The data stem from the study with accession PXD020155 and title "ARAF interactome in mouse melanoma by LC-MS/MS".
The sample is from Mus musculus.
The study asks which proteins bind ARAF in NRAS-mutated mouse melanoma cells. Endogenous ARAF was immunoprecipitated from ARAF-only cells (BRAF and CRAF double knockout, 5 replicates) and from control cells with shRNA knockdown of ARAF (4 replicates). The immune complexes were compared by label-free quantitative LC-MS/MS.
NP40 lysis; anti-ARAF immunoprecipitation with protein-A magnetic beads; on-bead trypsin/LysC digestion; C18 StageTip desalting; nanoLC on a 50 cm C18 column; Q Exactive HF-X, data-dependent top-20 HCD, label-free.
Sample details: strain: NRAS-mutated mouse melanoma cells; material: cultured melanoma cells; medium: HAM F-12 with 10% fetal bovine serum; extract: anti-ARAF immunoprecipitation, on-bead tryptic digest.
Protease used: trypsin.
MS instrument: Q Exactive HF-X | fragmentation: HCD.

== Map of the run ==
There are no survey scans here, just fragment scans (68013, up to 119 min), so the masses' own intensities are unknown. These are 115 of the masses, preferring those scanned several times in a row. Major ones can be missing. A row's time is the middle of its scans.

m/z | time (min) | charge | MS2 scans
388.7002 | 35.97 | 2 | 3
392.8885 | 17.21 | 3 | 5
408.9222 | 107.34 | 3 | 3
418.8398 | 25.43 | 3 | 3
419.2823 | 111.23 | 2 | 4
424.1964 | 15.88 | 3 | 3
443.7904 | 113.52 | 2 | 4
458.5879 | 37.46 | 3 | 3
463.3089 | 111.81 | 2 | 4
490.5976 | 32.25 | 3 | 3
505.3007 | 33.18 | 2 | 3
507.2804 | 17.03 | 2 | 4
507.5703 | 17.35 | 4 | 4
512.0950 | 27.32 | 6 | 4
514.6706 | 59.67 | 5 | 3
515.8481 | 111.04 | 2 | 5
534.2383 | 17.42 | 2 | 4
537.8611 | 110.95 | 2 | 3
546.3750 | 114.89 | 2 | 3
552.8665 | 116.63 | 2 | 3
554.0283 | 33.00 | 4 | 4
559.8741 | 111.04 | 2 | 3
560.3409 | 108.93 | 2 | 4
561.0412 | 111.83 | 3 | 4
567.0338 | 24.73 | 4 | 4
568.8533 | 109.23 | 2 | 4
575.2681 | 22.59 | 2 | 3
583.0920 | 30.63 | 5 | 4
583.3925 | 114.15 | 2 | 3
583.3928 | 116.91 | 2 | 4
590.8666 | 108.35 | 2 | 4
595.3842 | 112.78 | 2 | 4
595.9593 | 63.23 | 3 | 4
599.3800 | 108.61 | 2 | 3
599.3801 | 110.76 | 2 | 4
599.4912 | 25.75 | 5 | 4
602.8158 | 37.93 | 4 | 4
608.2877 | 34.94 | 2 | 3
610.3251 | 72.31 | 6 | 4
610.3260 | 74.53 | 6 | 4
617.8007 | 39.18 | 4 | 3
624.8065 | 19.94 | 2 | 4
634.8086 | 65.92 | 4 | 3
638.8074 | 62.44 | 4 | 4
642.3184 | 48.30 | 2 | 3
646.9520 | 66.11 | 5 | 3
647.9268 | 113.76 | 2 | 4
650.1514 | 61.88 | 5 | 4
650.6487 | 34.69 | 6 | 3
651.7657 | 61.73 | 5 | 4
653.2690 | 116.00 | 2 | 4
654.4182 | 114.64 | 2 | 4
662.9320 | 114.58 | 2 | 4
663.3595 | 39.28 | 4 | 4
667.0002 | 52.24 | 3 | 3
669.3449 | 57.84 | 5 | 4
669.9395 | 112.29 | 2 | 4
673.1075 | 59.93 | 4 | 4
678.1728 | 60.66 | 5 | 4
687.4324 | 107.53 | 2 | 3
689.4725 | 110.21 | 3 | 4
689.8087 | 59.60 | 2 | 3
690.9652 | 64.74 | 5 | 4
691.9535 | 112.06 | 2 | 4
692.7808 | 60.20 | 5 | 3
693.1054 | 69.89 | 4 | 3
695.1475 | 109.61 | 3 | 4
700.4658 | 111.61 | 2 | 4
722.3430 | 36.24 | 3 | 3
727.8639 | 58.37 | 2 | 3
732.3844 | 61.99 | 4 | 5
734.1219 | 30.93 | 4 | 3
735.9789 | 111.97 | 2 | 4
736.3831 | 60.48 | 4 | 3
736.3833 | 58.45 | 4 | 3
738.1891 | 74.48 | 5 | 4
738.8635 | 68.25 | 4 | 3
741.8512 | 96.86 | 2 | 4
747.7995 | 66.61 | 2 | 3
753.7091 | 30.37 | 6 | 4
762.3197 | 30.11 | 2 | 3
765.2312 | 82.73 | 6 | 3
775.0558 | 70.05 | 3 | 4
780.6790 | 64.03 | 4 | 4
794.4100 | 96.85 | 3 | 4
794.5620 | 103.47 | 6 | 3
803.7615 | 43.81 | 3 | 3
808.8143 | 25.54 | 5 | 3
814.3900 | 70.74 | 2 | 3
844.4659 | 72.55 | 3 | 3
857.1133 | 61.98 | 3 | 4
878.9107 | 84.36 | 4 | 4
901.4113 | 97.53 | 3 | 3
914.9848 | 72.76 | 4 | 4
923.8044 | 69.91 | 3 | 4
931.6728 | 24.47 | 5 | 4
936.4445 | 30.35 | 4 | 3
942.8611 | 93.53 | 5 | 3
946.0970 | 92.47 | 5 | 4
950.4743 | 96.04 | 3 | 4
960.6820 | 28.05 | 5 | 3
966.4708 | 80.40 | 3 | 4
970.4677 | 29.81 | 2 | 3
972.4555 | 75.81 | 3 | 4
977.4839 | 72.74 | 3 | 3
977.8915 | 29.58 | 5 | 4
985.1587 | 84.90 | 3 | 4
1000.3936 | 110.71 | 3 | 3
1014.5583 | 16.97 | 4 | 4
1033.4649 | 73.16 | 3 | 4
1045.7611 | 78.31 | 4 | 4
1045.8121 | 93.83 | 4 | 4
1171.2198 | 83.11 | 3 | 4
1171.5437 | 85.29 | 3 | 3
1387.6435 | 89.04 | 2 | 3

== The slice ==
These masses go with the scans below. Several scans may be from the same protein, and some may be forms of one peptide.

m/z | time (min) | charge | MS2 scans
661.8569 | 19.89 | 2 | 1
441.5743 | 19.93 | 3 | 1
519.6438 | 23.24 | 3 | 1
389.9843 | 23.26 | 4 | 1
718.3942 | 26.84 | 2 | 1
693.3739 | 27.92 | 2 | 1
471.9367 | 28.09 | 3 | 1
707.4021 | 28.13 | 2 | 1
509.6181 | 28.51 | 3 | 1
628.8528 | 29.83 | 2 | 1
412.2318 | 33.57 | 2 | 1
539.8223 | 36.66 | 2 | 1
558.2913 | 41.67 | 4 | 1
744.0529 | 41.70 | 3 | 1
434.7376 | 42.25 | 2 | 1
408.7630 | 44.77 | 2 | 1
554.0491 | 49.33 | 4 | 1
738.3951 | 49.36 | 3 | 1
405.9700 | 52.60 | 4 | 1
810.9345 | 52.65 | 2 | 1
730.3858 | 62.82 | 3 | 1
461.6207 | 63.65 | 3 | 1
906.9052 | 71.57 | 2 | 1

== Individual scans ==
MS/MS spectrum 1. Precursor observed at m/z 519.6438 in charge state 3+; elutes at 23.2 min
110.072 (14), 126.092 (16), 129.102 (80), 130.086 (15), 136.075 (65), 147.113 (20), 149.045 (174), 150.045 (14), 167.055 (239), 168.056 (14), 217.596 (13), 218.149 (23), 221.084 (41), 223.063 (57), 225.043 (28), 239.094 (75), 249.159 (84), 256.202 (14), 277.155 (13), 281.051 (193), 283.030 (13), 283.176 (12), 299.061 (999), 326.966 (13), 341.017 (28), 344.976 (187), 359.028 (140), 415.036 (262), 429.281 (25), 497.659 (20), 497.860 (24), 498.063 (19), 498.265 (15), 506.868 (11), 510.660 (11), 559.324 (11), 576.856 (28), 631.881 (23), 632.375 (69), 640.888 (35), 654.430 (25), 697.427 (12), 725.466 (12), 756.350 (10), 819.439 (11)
Candidates:
1. YIQGLEKAPKPGKK - 0.90
Source protein: Eukaryotic translation initiation factor 2D (Eif2d, Q61211)
Matched peaks: 249.159 a(2), 129.102 y(1)-H2O, 632.375 y(12)-NH3^2+, 136.075 imm. Y, 640.888 y(12)^2+, 576.856 y(11)^2+, 429.281 y(4), 654.430 y(6), 631.881 y(12)-H2O^2+, 147.113 y(1), 130.086 y(1)-NH3, 277.155 b(2), 725.466 y(7), 697.427 y(13)^2+

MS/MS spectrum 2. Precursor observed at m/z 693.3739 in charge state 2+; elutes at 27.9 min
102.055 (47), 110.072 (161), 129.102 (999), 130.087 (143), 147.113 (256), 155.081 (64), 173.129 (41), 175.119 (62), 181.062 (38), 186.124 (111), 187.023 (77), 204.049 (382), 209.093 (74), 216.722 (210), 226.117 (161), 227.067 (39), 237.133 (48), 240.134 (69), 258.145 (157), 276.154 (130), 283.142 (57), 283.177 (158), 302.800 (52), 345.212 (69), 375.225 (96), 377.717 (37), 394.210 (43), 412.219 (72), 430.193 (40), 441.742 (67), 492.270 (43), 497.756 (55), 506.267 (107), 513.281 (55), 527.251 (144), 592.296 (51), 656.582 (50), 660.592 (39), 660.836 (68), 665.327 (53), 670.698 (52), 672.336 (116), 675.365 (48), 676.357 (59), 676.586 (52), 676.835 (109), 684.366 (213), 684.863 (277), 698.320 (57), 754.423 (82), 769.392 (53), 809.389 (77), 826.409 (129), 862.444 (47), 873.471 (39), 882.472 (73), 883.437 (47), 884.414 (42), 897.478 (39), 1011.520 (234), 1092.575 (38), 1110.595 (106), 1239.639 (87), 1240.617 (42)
Candidates:
1. QRVELQQEVEK - 0.99
Source protein: Transcription factor MafK (Mafk, Q61827)
Matched peaks: 129.102 y(1)-H2O, 684.863 parent-NH3^2+, 147.113 y(1), 1011.520 b(8), 684.366 parent-H2O^2+, 258.145 y(2)-H2O, 130.087 y(1)-NH3, 276.154 y(2), 506.267 b(8)^2+, 1110.595 b(9), 375.225 y(3), 1239.639 b(10), 754.423 b(6), 882.472 b(7), 441.742 b(7)^2+, 497.756 b(8)-NH3^2+, 513.281 b(4), 102.055 imm. E, 873.471 y(7), 1092.575 b(9)-H2O, 377.717 b(6)^2+

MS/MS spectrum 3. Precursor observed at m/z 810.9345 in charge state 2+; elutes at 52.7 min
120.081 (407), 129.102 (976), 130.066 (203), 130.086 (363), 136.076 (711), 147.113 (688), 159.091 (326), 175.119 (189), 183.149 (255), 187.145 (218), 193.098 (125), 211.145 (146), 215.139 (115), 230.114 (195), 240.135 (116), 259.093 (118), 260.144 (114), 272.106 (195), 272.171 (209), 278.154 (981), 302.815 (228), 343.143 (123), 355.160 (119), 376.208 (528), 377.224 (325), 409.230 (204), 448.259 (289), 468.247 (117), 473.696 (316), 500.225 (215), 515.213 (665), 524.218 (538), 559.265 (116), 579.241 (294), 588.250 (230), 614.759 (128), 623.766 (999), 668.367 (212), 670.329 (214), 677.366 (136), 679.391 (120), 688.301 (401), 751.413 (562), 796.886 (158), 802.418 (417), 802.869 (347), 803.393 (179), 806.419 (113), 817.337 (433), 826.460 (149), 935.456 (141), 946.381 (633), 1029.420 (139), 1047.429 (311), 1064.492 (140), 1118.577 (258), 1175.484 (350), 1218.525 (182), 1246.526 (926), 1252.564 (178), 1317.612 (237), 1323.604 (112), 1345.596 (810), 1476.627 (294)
Candidates:
1. GVESIVAVDWRHPR - 0.90
Source protein: Eukaryotic translation initiation factor 2D (Eif2d, Q61211)
Matched peaks: 129.102 a(2), 751.413 y(5), 802.418 parent-NH3^2+, 159.091 imm. W, 1118.577 y(9)-NH3, 668.367 y(11)^2+, 272.171 y(2), 409.230 y(3), 175.119 y(1), 355.160 b(4)-H2O, 468.247 b(5)-H2O

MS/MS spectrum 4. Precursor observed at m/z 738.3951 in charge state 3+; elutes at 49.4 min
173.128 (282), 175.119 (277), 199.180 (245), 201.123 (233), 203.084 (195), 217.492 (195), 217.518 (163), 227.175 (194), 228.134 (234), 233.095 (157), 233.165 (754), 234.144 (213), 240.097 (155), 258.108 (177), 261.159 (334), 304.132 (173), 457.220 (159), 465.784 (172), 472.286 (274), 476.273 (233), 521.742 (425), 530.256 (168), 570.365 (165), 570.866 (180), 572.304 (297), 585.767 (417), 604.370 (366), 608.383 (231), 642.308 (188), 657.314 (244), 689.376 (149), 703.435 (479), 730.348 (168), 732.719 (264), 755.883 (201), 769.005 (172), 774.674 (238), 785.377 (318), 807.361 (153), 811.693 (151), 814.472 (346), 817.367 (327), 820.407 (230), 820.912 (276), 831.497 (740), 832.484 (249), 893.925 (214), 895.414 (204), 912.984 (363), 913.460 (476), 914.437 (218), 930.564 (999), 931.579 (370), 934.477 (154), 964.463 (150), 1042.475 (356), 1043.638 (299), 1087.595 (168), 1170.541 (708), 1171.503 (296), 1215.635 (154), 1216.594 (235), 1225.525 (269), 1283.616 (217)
Candidates:
1. FLQHMQQEQIVQVKELSK - 0.99
Source protein: Eukaryotic translation initiation factor 2D (Eif2d, Q61211)
Matched peaks: 930.564 y(8), 233.165 a(2), 831.497 y(7), 1170.541 b(9), 703.435 y(6), 521.742 b(8)^2+, 585.767 b(9)^2+, 604.370 y(5), 912.984 y(15)^2+, 1042.475 b(8), 814.472 y(7)-NH3, 261.159 b(2), 785.377 b(6), 1043.638 y(9), 173.128 int LS-CO, 732.719 parent-NH3^3+, 657.314 b(5), 228.134 int VQ, 476.273 y(4), 201.123 int LS, 1283.616 b(10), 234.144 y(2), 895.414 b(7)-H2O, 755.883 b(12)^2+, 642.308 b(10)^2+, 258.108 int QE, 465.784 y(8)^2+, 457.220 b(7)^2+, 240.097 int QE-H2O, 689.376 y(17)^3+

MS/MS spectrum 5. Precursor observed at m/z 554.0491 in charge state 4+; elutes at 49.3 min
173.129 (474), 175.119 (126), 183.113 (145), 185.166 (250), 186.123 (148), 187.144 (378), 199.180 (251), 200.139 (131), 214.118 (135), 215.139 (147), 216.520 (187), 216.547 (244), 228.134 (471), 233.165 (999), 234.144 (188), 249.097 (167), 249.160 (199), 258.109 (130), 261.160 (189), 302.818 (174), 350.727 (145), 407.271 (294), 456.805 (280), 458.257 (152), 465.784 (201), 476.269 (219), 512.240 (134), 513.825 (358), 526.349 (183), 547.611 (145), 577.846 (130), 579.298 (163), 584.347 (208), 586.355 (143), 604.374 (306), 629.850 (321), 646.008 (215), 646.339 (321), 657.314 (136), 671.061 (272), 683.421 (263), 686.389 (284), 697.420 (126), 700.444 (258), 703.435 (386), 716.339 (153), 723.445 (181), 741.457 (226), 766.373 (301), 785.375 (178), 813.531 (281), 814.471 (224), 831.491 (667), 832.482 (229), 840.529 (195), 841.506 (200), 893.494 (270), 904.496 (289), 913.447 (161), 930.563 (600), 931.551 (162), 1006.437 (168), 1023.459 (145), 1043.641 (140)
The same neutral mass as scan 4, at another charge and at about the same time. Recurring here: that scan's y(2), y(4), y(5), y(6), y(7), y(8), y(8)^2+ and y(9).
Candidates:
1. FLQHMQQEQIVQVKELSK - 0.99
Source protein: Eukaryotic translation initiation factor 2D (Eif2d, Q61211)
Matched peaks: 233.165 a(2), 831.491 y(7), 930.563 y(8), 703.435 y(6), 604.374 y(5), 814.471 y(7)-NH3, 476.269 y(4), 465.784 y(8)^2+, 261.160 b(2), 234.144 y(2), 785.375 b(6), 913.447 b(7), 458.257 y(4)-H2O, 586.355 y(10)^2+, 1043.641 y(9), 657.314 b(5), 577.846 y(10)-NH3^2+

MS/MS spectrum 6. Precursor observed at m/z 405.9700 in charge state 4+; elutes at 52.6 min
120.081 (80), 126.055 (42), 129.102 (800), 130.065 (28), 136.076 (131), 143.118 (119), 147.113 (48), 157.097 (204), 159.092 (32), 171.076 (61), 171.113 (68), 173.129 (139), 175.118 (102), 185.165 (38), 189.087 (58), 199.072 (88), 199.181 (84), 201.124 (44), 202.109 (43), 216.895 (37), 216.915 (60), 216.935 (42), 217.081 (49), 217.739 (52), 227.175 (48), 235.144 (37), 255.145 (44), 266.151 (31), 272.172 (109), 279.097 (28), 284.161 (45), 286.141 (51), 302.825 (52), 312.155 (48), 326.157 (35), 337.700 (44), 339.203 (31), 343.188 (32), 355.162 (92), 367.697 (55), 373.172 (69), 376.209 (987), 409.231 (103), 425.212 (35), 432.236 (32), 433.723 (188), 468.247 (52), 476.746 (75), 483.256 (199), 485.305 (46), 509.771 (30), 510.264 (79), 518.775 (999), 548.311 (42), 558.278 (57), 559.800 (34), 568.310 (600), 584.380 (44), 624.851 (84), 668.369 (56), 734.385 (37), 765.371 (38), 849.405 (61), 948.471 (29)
The same neutral mass as scan 3, at another charge and at about the same time. The peaks in common include that scan's y(1), y(2), y(3) and y(11)^2+.
Candidates:
1. GVESIVAVDWRHPR - 0.99
Source protein: Eukaryotic translation initiation factor 2D (Eif2d, Q61211)
Matched peaks: 518.775 y(8)^2+, 376.209 y(5)^2+, 129.102 a(2), 568.310 y(9)^2+, 157.097 b(2), 483.256 y(7)^2+, 433.723 y(6)^2+, 173.129 int SI-CO, 143.118 int VA-CO, 272.172 y(2), 409.231 y(3), 175.118 y(1), 355.162 b(4)-H2O, 199.072 int ES-H2O, 624.851 y(10)^2+, 510.264 y(8)-NH3^2+, 373.172 b(4), 171.113 int VA, 849.405 y(6)-NH3, 189.087 int ES-CO, 668.369 y(11)^2+, 367.697 y(5)-NH3^2+, 468.247 b(5)-H2O, 286.141 b(3), 217.081 int ES, 255.145 y(2)-NH3, 201.124 int SI, 548.311 y(4)-NH3, 734.385 y(5)-NH3, 425.212 y(6)-NH3^2+, 559.800 y(9)-NH3^2+, 343.188 int WR, 159.092 imm. W, 509.771 y(8)-H2O^2+, 948.471 y(7)-NH3

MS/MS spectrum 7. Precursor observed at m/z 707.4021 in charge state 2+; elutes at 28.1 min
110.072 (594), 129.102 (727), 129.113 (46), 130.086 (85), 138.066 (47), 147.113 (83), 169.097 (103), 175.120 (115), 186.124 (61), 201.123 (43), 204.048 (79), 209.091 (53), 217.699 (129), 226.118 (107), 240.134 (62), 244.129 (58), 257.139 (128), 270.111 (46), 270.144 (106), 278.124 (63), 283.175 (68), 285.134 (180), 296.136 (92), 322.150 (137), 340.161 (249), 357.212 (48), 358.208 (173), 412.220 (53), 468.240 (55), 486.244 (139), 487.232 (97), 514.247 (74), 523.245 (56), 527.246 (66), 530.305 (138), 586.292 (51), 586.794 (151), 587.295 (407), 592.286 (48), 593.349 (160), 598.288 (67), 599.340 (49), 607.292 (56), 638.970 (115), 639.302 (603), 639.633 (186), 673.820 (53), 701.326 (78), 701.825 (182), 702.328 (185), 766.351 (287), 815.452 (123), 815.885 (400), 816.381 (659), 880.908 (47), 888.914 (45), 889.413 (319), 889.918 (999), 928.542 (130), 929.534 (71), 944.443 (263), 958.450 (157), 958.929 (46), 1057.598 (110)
Candidates:
1. LDKELSIEKPNK - 0.90
Source protein: Microtubule-associated protein (Map4, E9PZ43)
Matched peaks: 129.102 y(1)-H2O, 358.208 y(3), 593.349 y(10)^2+, 928.542 y(8), 815.452 y(7), 1057.598 y(9), 130.086 y(1)-NH3, 147.113 y(1), 244.129 y(2)-NH3, 468.240 b(4)-H2O, 599.340 b(5), 357.212 b(3), 201.123 a(2)

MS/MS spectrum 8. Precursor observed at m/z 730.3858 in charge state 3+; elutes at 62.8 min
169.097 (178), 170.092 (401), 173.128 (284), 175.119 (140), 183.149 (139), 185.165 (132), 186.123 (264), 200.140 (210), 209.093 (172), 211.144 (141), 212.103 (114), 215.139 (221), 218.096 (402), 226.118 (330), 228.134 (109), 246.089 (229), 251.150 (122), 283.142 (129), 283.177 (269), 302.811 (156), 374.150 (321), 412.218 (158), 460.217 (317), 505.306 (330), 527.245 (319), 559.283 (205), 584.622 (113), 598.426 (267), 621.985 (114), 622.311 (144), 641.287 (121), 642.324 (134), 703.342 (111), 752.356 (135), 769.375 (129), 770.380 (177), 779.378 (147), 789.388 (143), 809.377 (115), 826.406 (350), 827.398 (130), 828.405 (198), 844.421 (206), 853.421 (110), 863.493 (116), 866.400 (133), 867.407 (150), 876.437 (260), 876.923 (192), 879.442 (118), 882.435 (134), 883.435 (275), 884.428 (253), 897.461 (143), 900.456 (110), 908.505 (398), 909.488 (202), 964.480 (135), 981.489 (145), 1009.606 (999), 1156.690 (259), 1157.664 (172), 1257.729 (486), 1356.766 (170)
Candidates:
1. NMQPAYQVTFPGQEPILKK - 0.90
Source protein: Eukaryotic translation initiation factor 2D (Eif2d, Q61211)
Matched peaks: 1009.606 y(9), 1257.729 y(11), 218.096 a(2), 908.505 y(16)^2+, 505.306 y(9)^2+, 374.150 b(3), 460.217 int QPAY, 598.426 y(5), 1156.690 y(10), 246.089 b(2), 1356.766 y(12), 283.142 int PGQ

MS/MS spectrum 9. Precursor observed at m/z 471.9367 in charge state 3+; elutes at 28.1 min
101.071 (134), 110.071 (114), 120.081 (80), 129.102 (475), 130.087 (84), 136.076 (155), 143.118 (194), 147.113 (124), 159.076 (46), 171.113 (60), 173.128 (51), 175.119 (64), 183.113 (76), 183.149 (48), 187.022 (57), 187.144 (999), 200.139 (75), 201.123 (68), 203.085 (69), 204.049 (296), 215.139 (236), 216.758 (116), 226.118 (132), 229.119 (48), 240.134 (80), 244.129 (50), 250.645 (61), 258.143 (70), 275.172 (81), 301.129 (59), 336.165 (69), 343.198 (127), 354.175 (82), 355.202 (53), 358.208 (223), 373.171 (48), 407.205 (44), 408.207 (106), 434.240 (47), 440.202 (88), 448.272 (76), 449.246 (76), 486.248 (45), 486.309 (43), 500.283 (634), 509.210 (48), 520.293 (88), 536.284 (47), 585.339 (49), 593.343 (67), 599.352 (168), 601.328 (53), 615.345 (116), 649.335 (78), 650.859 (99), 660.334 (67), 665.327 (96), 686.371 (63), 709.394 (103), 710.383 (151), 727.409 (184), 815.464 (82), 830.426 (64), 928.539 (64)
Same neutral mass as scan 7, in a different charge state and at about the same time. Recurring here: that scan's y(1), y(3), y(7), y(8) and y(10)^2+.
Candidates:
1. LDKELSIEKPNK - 0.99
Source protein: Microtubule-associated protein (Map4, E9PZ43)
Matched peaks: 129.102 y(1)-H2O, 358.208 y(3), 147.113 y(1), 615.345 y(5), 650.859 y(11)^2+, 520.293 b(9)-NH3^2+, 130.087 y(1)-NH3, 815.464 y(7), 201.123 a(2), 593.343 y(10)^2+, 928.539 y(8), 686.371 b(6), 244.129 y(2)-NH3, 229.119 b(2), 434.240 y(11)^3+, 486.248 b(4), 486.309 y(4)
Likely also present: TIQVPQQK, 2+, precursor 471.27. Ions: 215.139 b(2), 275.172 y(2), 343.198 b(3), 500.283 y(4), 599.352 y(5), 727.409 y(6)

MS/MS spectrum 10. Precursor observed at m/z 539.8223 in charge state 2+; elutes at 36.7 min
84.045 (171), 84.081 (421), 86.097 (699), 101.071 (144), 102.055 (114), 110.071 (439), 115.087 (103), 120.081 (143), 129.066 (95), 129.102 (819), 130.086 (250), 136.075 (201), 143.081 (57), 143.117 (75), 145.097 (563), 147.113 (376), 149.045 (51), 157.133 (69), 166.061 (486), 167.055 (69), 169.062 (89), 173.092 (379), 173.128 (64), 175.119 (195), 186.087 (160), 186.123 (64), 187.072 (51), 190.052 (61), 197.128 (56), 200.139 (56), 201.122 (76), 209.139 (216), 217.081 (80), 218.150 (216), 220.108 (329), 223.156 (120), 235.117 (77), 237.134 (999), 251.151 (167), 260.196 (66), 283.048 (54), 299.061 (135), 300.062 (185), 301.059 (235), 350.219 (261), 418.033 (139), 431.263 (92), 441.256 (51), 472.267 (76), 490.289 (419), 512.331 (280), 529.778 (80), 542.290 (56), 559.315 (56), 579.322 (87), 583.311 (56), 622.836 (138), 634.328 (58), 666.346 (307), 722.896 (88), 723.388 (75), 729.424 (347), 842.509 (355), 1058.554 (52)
Candidates:
1. VHLGLQGNLK - 0.99
Source protein: Eukaryotic translation initiation factor 2D (Eif2d, Q61211)
Matched peaks: 237.134 b(2), 129.102 y(1)-H2O, 86.097 imm. L/I, 110.071 imm. H, 84.081 imm. K-NH3, 490.289 y(9)^2+, 147.113 y(1), 842.509 y(8), 729.424 y(7), 350.219 b(3), 130.086 y(1)-NH3, 209.139 a(2), 84.045 imm. Q-NH3, 101.071 imm. Q, 431.263 y(4), 260.196 y(2), 542.290 y(5)-NH3, 559.315 y(5)

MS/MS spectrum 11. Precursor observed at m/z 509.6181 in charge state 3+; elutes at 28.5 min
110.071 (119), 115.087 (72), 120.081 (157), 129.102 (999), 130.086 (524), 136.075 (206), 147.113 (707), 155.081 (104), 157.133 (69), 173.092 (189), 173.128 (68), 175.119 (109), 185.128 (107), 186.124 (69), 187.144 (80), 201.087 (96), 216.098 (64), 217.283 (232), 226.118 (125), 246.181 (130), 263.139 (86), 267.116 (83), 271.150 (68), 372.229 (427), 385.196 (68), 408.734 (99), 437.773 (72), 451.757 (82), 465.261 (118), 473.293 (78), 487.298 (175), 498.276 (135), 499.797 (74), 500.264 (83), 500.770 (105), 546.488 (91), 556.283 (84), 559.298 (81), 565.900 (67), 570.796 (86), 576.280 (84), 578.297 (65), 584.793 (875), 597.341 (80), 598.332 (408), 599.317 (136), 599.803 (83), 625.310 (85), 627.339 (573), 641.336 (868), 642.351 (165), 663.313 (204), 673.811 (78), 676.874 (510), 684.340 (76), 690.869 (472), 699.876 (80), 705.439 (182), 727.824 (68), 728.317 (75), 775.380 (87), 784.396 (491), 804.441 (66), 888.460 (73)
Candidates:
1. NRLVDADNRNLVK - 0.99
Source protein: Eukaryotic translation initiation factor 2D (Eif2d, Q61211)
Matched peaks: 129.102 y(1)-H2O, 584.793 b(10)^2+, 641.336 b(11)^2+, 147.113 y(1), 130.086 y(1)-NH3, 784.396 b(7), 690.869 b(12)^2+, 372.229 y(6)^2+, 598.332 b(5), 498.276 int NRNL, 246.181 y(2), 465.261 y(8)^2+, 576.280 b(10)-NH3^2+, 271.150 b(2), 385.196 int NRN

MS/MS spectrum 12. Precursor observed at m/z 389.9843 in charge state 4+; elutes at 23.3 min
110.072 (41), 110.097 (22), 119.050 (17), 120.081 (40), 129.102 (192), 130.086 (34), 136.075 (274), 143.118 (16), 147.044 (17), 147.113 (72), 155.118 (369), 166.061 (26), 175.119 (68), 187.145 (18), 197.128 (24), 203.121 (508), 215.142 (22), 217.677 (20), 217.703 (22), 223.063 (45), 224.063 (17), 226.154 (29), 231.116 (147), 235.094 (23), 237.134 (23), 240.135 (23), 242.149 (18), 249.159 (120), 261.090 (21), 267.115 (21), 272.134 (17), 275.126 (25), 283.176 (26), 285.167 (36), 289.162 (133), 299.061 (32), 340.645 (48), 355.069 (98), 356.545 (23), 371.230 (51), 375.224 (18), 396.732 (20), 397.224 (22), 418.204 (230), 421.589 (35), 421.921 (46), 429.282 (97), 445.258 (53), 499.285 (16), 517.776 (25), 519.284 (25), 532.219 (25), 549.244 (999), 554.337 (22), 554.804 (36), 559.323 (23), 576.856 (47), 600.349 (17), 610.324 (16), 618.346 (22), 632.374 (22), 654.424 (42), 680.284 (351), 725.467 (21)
Same neutral mass as scan 1, at another charge and at about the same time. Recurring here: that scan's y(1), y(4), y(6), y(7) and y(11)^2+.
Candidates:
1. YIQGLEKAPKPGKK - 0.90
Source protein: Eukaryotic translation initiation factor 2D (Eif2d, Q61211)
Matched peaks: 136.075 imm. Y, 129.102 y(1)-H2O, 249.159 a(2), 429.282 y(4), 147.113 y(1), 576.856 y(11)^2+, 654.424 y(6), 130.086 y(1)-NH3, 215.142 y(4)^2+, 632.374 y(12)-NH3^2+, 725.467 y(7)
Likely also present: VMMEGGR, 2+, precursor 390.18. Ions: 175.119 y(1), 231.116 b(2), 289.162 y(3), 418.204 y(4), 549.244 y(5), 680.284 y(6)

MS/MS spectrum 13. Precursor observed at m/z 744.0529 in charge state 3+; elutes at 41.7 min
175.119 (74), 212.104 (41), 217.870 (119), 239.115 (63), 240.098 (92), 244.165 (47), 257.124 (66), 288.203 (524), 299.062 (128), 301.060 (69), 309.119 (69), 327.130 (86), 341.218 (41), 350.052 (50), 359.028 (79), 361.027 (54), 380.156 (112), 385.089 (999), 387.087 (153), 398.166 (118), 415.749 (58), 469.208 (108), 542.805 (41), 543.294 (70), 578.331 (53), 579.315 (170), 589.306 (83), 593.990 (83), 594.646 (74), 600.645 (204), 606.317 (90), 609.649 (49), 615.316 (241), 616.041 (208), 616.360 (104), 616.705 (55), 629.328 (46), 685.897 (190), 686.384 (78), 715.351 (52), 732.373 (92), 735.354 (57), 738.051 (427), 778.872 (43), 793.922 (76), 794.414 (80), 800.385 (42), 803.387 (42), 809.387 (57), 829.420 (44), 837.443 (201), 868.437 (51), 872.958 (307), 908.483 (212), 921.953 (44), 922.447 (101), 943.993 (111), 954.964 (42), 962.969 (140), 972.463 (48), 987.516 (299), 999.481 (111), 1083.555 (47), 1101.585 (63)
Candidates:
1. QQSAAASTDSKPIDASRLDLR - 0.99
Source protein: Aminoacyl tRNA synthase complex-interacting multifunctional protein 1 (Aimp1, P31230)
Matched peaks: 288.203 y(2), 738.051 parent-H2O^3+, 872.958 y(16)^2+, 987.516 y(19)^2+, 908.483 y(17)^2+, 837.443 y(15)^2+, 685.897 y(12)^2+, 962.969 b(19)-H2O^2+, 398.166 b(4)-NH3, 943.993 y(18)^2+, 469.208 b(5)-NH3, 240.098 b(2)-NH3, 327.130 b(3)-NH3, 793.922 y(14)^2+, 175.119 y(1), 257.124 b(2), 239.115 b(2)-H2O, 415.749 y(7)^2+, 578.331 y(10)^2+

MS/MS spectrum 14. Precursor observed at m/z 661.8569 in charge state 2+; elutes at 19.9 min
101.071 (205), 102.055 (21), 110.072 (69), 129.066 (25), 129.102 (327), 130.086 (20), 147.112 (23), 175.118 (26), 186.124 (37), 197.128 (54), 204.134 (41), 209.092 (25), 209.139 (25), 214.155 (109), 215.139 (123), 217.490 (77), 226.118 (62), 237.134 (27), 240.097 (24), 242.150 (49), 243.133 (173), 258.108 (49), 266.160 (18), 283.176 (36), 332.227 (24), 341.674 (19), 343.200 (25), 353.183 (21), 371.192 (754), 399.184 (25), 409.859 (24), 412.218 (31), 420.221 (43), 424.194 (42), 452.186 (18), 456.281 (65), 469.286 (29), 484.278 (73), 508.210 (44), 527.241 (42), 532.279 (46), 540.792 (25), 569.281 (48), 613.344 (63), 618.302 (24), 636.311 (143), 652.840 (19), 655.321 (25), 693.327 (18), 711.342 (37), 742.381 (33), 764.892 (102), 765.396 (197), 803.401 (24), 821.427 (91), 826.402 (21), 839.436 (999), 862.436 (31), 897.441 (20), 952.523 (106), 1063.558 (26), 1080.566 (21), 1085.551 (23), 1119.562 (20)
Candidates:
1. LEQIPEGSHKGK - 0.99
Source protein: Microtubule-associated protein (Map4, E9PZ43)
Matched peaks: 839.436 y(8), 371.192 b(3), 129.102 y(1)-H2O, 101.071 imm. Q, 243.133 b(2), 636.311 int PEGSHK, 215.139 a(2), 214.155 int QI-CO, 952.523 y(9), 821.427 y(8)-H2O, 484.278 b(4), 110.072 imm. H, 456.281 a(4), 613.344 y(6), 242.150 int QI, 258.108 int EQ, 532.279 y(10)-NH3^2+, 508.210 int PEGSH, 420.221 y(8)^2+, 204.134 y(2), 186.124 y(2)-H2O, 742.381 y(7), 469.286 y(4), 1063.558 y(10)-NH3, 343.200 a(3), 540.792 y(10)^2+, 332.227 y(3), 240.097 int EQ-H2O, 147.112 y(1), 102.055 imm. E, 353.183 b(3)-H2O, 1080.566 y(10), 1119.562 b(10), 130.086 y(1)-NH3, 652.840 parent-H2O^2+, 266.160 int HK

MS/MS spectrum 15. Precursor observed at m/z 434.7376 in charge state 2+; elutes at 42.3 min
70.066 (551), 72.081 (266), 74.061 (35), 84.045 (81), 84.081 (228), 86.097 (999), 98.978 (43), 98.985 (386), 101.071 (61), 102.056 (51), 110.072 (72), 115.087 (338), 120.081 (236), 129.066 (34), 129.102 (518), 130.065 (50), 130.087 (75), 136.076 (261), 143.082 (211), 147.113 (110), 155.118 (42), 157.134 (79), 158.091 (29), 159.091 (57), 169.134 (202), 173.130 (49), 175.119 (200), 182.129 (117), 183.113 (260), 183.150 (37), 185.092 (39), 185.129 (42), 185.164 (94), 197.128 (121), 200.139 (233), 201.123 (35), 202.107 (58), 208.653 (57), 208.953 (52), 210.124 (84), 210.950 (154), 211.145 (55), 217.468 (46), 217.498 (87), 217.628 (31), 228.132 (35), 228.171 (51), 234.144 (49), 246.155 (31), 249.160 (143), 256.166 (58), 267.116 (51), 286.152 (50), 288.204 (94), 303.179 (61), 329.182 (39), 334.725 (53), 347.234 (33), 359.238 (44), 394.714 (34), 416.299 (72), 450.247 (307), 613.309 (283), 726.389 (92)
Candidates:
1. AALYFQR - 0.98
Source protein: Cell division cycle protein 23 homolog (Cdc23, Q8BGZ4)
Matched peaks: 86.097 imm. L/I, 115.087 a(2), 450.247 y(3), 613.309 y(4), 136.076 imm. Y, 120.081 imm. F, 143.082 b(2), 175.119 y(1), 726.389 y(5), 84.045 imm. Q-NH3, 303.179 y(2), 101.071 imm. Q, 256.166 b(3), 228.171 a(3), 286.152 y(2)-NH3, 158.091 y(1)-NH3

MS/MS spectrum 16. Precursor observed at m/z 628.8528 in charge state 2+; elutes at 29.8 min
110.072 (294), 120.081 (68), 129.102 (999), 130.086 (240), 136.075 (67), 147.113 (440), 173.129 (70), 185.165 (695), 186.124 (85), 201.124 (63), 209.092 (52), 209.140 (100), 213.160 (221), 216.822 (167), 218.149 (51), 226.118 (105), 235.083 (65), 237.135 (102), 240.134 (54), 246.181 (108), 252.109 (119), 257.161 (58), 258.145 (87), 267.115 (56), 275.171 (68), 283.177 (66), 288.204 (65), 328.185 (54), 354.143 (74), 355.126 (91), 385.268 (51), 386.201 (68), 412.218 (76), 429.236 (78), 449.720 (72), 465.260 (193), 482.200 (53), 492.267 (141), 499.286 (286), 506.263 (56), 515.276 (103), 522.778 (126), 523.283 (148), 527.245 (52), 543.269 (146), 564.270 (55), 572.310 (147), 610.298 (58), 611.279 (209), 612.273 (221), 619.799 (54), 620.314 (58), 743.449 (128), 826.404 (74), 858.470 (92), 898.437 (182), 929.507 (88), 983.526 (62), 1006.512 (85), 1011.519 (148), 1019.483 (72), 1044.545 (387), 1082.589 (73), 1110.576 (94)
Relative to scan 11, the neutral mass is about 270.14 Da lighter. Recurring here: scan 11's y(1), y(2) and y(8)^2+. Shifted by that mass, divided by the ion's charge: that scan's b(5) to 328.185 (b(3) here), b(10)^2+ to 449.720 (b(8)^2+ here), b(11)^2+ to 506.263 (b(9)^2+ here).
Candidates:
1. LVDADNRNLVK - 0.99
Source protein: Eukaryotic translation initiation factor 2D (Eif2d, Q61211)
Matched peaks: 129.102 y(1)-H2O, 185.165 a(2), 147.113 y(1), 1044.545 y(9), 130.086 y(1)-NH3, 213.160 b(2), 465.260 y(8)^2+, 898.437 b(8), 523.283 y(9)^2+ iso1, 1011.519 b(9), 572.310 y(10)^2+, 743.449 y(6), 522.778 y(9)^2+, 246.181 y(2), 1110.576 b(10), 858.470 y(7), 929.507 y(8), 1082.589 a(10), 449.720 b(8)^2+, 983.526 a(9), 506.263 b(9)^2+, 328.185 b(3)

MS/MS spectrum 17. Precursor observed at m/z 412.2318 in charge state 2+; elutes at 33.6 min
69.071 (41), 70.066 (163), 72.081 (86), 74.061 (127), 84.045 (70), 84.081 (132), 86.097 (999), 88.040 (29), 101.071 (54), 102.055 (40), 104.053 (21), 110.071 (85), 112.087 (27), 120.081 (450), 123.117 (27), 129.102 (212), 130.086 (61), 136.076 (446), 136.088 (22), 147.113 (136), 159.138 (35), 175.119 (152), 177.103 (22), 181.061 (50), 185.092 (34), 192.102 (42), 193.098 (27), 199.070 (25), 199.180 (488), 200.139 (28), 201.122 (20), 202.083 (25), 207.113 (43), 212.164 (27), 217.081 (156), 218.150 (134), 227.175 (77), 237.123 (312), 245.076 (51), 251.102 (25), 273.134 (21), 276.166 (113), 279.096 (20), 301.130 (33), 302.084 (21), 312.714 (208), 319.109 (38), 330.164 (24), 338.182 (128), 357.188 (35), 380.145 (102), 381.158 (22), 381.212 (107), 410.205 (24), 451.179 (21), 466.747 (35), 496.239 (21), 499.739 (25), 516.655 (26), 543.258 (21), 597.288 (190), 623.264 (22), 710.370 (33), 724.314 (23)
Candidates:
1. IITDYAK - 0.99
Source protein: Eukaryotic translation initiation factor 2D (Eif2d, Q61211)
Matched peaks: 86.097 imm. L/I, 199.180 a(2), 136.076 imm. Y, 129.102 y(1)-H2O, 597.288 y(5), 217.081 int TD, 147.113 y(1), 218.150 y(2), 84.081 imm. K-NH3, 74.061 imm. T, 381.212 y(3), 380.145 int TDY, 227.175 b(2), 130.086 y(1)-NH3, 710.370 y(6), 88.040 imm. D, 200.139 y(2)-H2O, 251.102 int DY-CO, 199.070 int TD-H2O, 330.164 int ITD, 451.179 int TDYA, 496.239 y(4), 201.122 y(2)-NH3, 279.096 int DY

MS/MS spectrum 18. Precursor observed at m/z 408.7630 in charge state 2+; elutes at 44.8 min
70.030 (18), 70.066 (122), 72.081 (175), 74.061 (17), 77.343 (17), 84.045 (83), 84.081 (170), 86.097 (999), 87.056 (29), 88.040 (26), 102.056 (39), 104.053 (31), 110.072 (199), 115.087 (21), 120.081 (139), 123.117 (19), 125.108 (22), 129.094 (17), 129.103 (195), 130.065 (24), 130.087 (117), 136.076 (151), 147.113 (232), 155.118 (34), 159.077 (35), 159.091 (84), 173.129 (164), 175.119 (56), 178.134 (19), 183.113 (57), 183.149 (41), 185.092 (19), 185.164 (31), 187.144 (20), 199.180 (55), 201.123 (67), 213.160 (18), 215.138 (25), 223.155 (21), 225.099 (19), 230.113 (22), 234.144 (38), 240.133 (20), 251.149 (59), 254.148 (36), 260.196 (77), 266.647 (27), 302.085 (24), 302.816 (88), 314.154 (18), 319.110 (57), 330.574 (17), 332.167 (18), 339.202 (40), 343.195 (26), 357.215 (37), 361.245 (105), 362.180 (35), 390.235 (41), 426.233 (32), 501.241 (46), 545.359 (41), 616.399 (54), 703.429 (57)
Candidates:
1. LSAAITLK - 0.99
Source protein: Nuclear pore complex protein Nup133 (Nup133, Q8R0G9)
Matched peaks: 86.097 imm. L/I, 147.113 y(1), 129.103 y(1)-H2O, 84.081 imm. K-NH3, 173.129 a(2), 130.087 y(1)-NH3, 361.245 y(3), 260.196 y(2), 201.123 b(2), 703.429 y(7), 183.113 b(2)-H2O, 616.399 y(6), 545.359 y(5), 254.148 b(3)-H2O, 159.077 int SA, 343.195 b(4), 215.138 int IT, 230.113 int SAA, 187.144 int IT-CO, 74.061 imm. T

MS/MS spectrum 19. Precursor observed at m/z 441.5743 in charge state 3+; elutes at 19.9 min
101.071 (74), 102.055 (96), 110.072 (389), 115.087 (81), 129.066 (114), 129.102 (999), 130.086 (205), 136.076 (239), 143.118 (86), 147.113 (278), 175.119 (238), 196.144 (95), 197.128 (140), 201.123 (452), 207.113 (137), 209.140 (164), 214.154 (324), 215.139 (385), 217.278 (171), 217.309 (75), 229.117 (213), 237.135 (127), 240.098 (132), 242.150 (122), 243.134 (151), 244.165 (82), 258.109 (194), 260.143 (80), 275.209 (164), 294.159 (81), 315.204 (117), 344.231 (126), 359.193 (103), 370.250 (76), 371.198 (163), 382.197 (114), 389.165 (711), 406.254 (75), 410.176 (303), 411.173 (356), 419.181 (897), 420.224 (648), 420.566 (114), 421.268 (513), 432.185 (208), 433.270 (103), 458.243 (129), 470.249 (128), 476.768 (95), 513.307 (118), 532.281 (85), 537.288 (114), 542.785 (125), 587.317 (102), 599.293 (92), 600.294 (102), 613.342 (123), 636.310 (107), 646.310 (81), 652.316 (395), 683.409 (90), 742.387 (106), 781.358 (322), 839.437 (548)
The same neutral mass as scan 14, at another charge and at about the same time. Shared peaks include that scan's b(2), b(3), y(1), y(6), y(7), y(8) and y(8)^2+.
Candidates:
1. LEQIPEGSHKGK - 0.99
Source protein: Microtubule-associated protein (Map4, E9PZ43)
Matched peaks: 129.102 y(1)-H2O, 420.224 y(8)^2+, 839.437 y(8), 110.072 imm. H, 215.139 a(2), 147.113 y(1), 130.086 y(1)-NH3, 371.198 b(3), 243.134 b(2), 613.342 y(6), 315.204 y(3)-NH3, 636.310 int PEGSHK, 742.387 y(7), 102.055 imm. E, 476.768 y(9)^2+, 532.281 y(10)-NH3^2+, 101.071 imm. Q

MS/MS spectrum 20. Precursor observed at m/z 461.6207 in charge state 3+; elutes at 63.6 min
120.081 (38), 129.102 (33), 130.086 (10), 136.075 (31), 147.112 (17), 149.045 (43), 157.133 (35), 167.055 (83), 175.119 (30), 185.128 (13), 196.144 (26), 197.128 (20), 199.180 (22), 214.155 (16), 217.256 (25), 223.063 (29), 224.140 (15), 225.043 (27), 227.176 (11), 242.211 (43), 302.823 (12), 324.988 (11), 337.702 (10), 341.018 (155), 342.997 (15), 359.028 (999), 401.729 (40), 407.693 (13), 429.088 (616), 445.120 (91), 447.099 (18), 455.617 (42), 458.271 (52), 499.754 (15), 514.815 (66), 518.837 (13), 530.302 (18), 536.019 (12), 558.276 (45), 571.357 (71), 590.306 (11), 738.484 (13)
Candidates:
1. QLLLIAGLTRER - 0.90
Source protein: Cell division cycle protein 23 homolog (Cdc23, Q8BGZ4)
Matched peaks: 571.357 y(10)^2+, 514.815 y(9)^2+, 458.271 y(8)^2+, 455.617 parent-H2O^3+, 401.729 y(7)^2+, 175.119 y(1), 214.155 a(2), 224.140 b(2)-H2O, 337.702 y(5)^2+

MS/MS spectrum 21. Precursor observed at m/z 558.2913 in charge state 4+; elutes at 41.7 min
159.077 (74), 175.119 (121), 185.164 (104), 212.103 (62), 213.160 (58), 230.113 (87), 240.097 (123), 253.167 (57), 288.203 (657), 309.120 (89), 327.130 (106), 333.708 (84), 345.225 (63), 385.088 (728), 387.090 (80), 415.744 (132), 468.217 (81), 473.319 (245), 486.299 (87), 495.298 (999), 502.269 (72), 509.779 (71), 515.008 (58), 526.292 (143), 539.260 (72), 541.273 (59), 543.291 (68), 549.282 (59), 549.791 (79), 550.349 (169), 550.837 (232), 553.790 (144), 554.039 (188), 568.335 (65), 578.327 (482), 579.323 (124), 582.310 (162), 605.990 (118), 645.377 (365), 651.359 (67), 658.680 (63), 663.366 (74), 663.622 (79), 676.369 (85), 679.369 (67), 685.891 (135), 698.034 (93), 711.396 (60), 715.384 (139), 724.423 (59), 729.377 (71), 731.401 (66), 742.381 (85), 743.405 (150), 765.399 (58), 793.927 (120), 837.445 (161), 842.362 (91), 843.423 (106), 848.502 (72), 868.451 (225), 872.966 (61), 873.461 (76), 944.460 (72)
The same neutral mass as scan 13, in a different charge state and at about the same time. Shared peaks include that scan's y(1), y(2), y(7)^2+, y(10)^2+, y(12)^2+, y(14)^2+, y(15)^2+ and y(16)^2+.
Candidates:
1. QQSAAASTDSKPIDASRLDLR - 0.99
Source protein: Aminoacyl tRNA synthase complex-interacting multifunctional protein 1 (Aimp1, P31230)
Matched peaks: 288.203 y(2), 578.327 y(10)^2+, 554.039 parent-NH3^4+, 582.310 y(16)^3+, 837.445 y(15)^2+, 743.405 y(13)^2+, 553.790 parent-H2O^4+, 685.891 y(12)^2+, 415.744 y(7)^2+, 240.097 b(2)-NH3, 175.119 y(1), 793.927 y(14)^2+, 605.990 y(17)^3+, 327.130 b(3)-NH3, 842.362 b(9)-H2O, 230.113 int SAA, 468.217 b(5)-H2O, 873.461 y(16)^2+ iso1, 539.260 b(6)-H2O, 658.680 y(19)^3+, 212.103 int SAA-H2O, 872.966 y(16)^2+

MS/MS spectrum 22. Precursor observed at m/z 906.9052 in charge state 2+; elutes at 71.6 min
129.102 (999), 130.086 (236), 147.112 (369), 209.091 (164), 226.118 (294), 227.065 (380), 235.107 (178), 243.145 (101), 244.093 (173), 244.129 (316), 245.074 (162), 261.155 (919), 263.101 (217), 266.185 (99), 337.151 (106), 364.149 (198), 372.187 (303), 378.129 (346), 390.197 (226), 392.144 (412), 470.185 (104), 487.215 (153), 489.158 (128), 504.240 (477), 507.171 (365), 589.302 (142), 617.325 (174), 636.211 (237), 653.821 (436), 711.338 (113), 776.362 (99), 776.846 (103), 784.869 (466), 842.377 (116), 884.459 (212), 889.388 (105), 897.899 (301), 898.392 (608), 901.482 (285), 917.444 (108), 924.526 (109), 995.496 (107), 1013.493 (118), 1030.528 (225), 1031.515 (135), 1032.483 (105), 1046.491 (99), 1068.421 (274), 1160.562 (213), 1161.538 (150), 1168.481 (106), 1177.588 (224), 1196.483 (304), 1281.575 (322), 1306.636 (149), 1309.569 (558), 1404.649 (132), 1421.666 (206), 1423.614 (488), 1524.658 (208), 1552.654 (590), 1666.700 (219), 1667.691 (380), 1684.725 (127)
Candidates:
1. [Acetyl]-SDFDEFERQLNENK - 0.99
Source protein: Splicing factor U2AF 65 kDa subunit (U2af2, P26369)
Matched peaks: 129.102 y(1)-H2O, 261.155 y(2), 898.392 parent-NH3^2+, 1552.654 b(12), 1309.569 b(10), 1423.614 b(11), 504.240 y(4), 784.869 y(12)^2+, 653.821 y(10)^2+, 392.144 b(3), 1667.691 b(13) iso1, 227.065 b(2)-H2O, 147.112 y(1), 507.171 b(4), 378.129 int DFD, 1281.575 a(10), 244.129 y(2)-NH3, 1196.483 b(9), 372.187 y(3)-H2O, 897.899 parent-H2O^2+, 901.482 y(7), 1068.421 b(8), 636.211 b(5), 130.086 y(1)-NH3, 390.197 y(3), 1030.528 y(8), 1177.588 y(9), 1666.700 b(13), 263.101 int DF, 1160.562 y(9)-NH3, 884.459 y(7)-NH3, 1524.658 a(12), 1421.666 y(11), 364.149 a(3), 235.107 int DF-CO, 617.325 y(5), 244.093 int NE, 245.074 b(2), 487.215 y(4)-NH3, 1306.636 y(10), 589.302 y(9)^2+, 1404.649 y(11)-NH3, 489.158 b(4)-H2O, 1013.493 y(8)-NH3, 842.377 y(13)^2+, 711.338 y(11)^2+, 1168.481 a(9), 243.145 y(2)-H2O, 776.362 y(12)-NH3^2+

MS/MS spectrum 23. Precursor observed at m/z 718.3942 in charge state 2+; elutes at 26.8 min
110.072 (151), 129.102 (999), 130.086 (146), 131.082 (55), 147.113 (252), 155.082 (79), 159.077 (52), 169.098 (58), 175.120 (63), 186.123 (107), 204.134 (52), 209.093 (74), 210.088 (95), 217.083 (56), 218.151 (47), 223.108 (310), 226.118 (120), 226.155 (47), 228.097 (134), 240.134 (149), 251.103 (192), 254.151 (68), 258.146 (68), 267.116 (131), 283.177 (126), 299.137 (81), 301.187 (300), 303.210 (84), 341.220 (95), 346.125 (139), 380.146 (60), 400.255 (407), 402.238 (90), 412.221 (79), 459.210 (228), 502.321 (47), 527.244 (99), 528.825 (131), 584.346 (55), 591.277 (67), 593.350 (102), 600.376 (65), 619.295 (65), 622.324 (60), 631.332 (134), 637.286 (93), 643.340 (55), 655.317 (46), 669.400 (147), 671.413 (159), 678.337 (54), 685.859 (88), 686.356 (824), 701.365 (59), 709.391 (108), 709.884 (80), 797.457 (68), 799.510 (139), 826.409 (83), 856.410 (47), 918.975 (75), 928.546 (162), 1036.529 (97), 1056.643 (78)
Candidates:
1. SYEKEKASLPGVK - 0.99
Source protein: Elongation factor 1-beta (Eef1b, O70251)
Matched peaks: 129.102 y(1)-H2O, 400.255 y(4), 223.108 a(2), 147.113 y(1), 251.103 b(2), 928.546 y(9), 671.413 y(7), 130.086 y(1)-NH3, 799.510 y(8), 528.825 y(10)^2+, 709.391 parent-H2O^2+, 593.350 y(11)^2+, 1036.529 b(9), 637.286 b(5), 709.884 parent-NH3^2+, 1056.643 y(10), 254.151 int PGV, 600.376 y(6), 380.146 b(3), 584.346 y(11)-H2O^2+

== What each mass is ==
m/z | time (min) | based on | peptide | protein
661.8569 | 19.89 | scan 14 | LEQIPEGSHKGK | Map4
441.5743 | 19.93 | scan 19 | LEQIPEGSHKGK | Map4
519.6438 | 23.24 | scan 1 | YIQGLEKAPKPGKK | Eif2d
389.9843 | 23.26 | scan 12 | YIQGLEKAPKPGKK | Eif2d
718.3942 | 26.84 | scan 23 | SYEKEKASLPGVK | Eef1b
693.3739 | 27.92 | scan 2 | QRVELQQEVEK | Mafk
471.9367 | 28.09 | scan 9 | LDKELSIEKPNK | Map4
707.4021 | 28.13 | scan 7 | LDKELSIEKPNK | Map4
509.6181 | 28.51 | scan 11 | NRLVDADNRNLVK | Eif2d
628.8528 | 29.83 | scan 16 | LVDADNRNLVK | Eif2d
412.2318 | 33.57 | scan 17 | IITDYAK | Eif2d
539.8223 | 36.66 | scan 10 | VHLGLQGNLK | Eif2d
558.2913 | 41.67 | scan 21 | QQSAAASTDSKPIDASRLDLR | Aimp1
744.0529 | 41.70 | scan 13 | QQSAAASTDSKPIDASRLDLR | Aimp1
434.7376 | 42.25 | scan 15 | AALYFQR | Cdc23
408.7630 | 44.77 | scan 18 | LSAAITLK | Nup133
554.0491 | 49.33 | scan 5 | FLQHMQQEQIVQVKELSK | Eif2d
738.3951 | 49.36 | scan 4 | FLQHMQQEQIVQVKELSK | Eif2d
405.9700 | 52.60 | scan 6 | GVESIVAVDWRHPR | Eif2d
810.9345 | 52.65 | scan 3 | GVESIVAVDWRHPR | Eif2d
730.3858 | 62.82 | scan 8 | NMQPAYQVTFPGQEPILKK | Eif2d
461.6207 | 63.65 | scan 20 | QLLLIAGLTRER | Cdc23
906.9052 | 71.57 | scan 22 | [Acetyl]-SDFDEFERQLNENK | U2af2

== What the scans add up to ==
- Scans 1, 3, 4, 5, 6, 8, 10, 11, 12, 16 and 17: 8 peptides of Eukaryotic translation initiation factor 2D (Eif2d, Q61211). These scans cover residues 201-210, 307-338, 401-407, 409-421, 454-472 and 557-570 of its 570 residues.
- Scans 7, 9, 14 and 19: 2 peptides of Microtubule-associated protein (Map4, E9PZ43). These scans cover residues 88-99 and 421-432 of its 933 residues.
- Scans 15 and 20: 2 peptides of Cell division cycle protein 23 homolog (Cdc23, Q8BGZ4). These scans cover residues 35-46 and 350-356 of its 597 residues.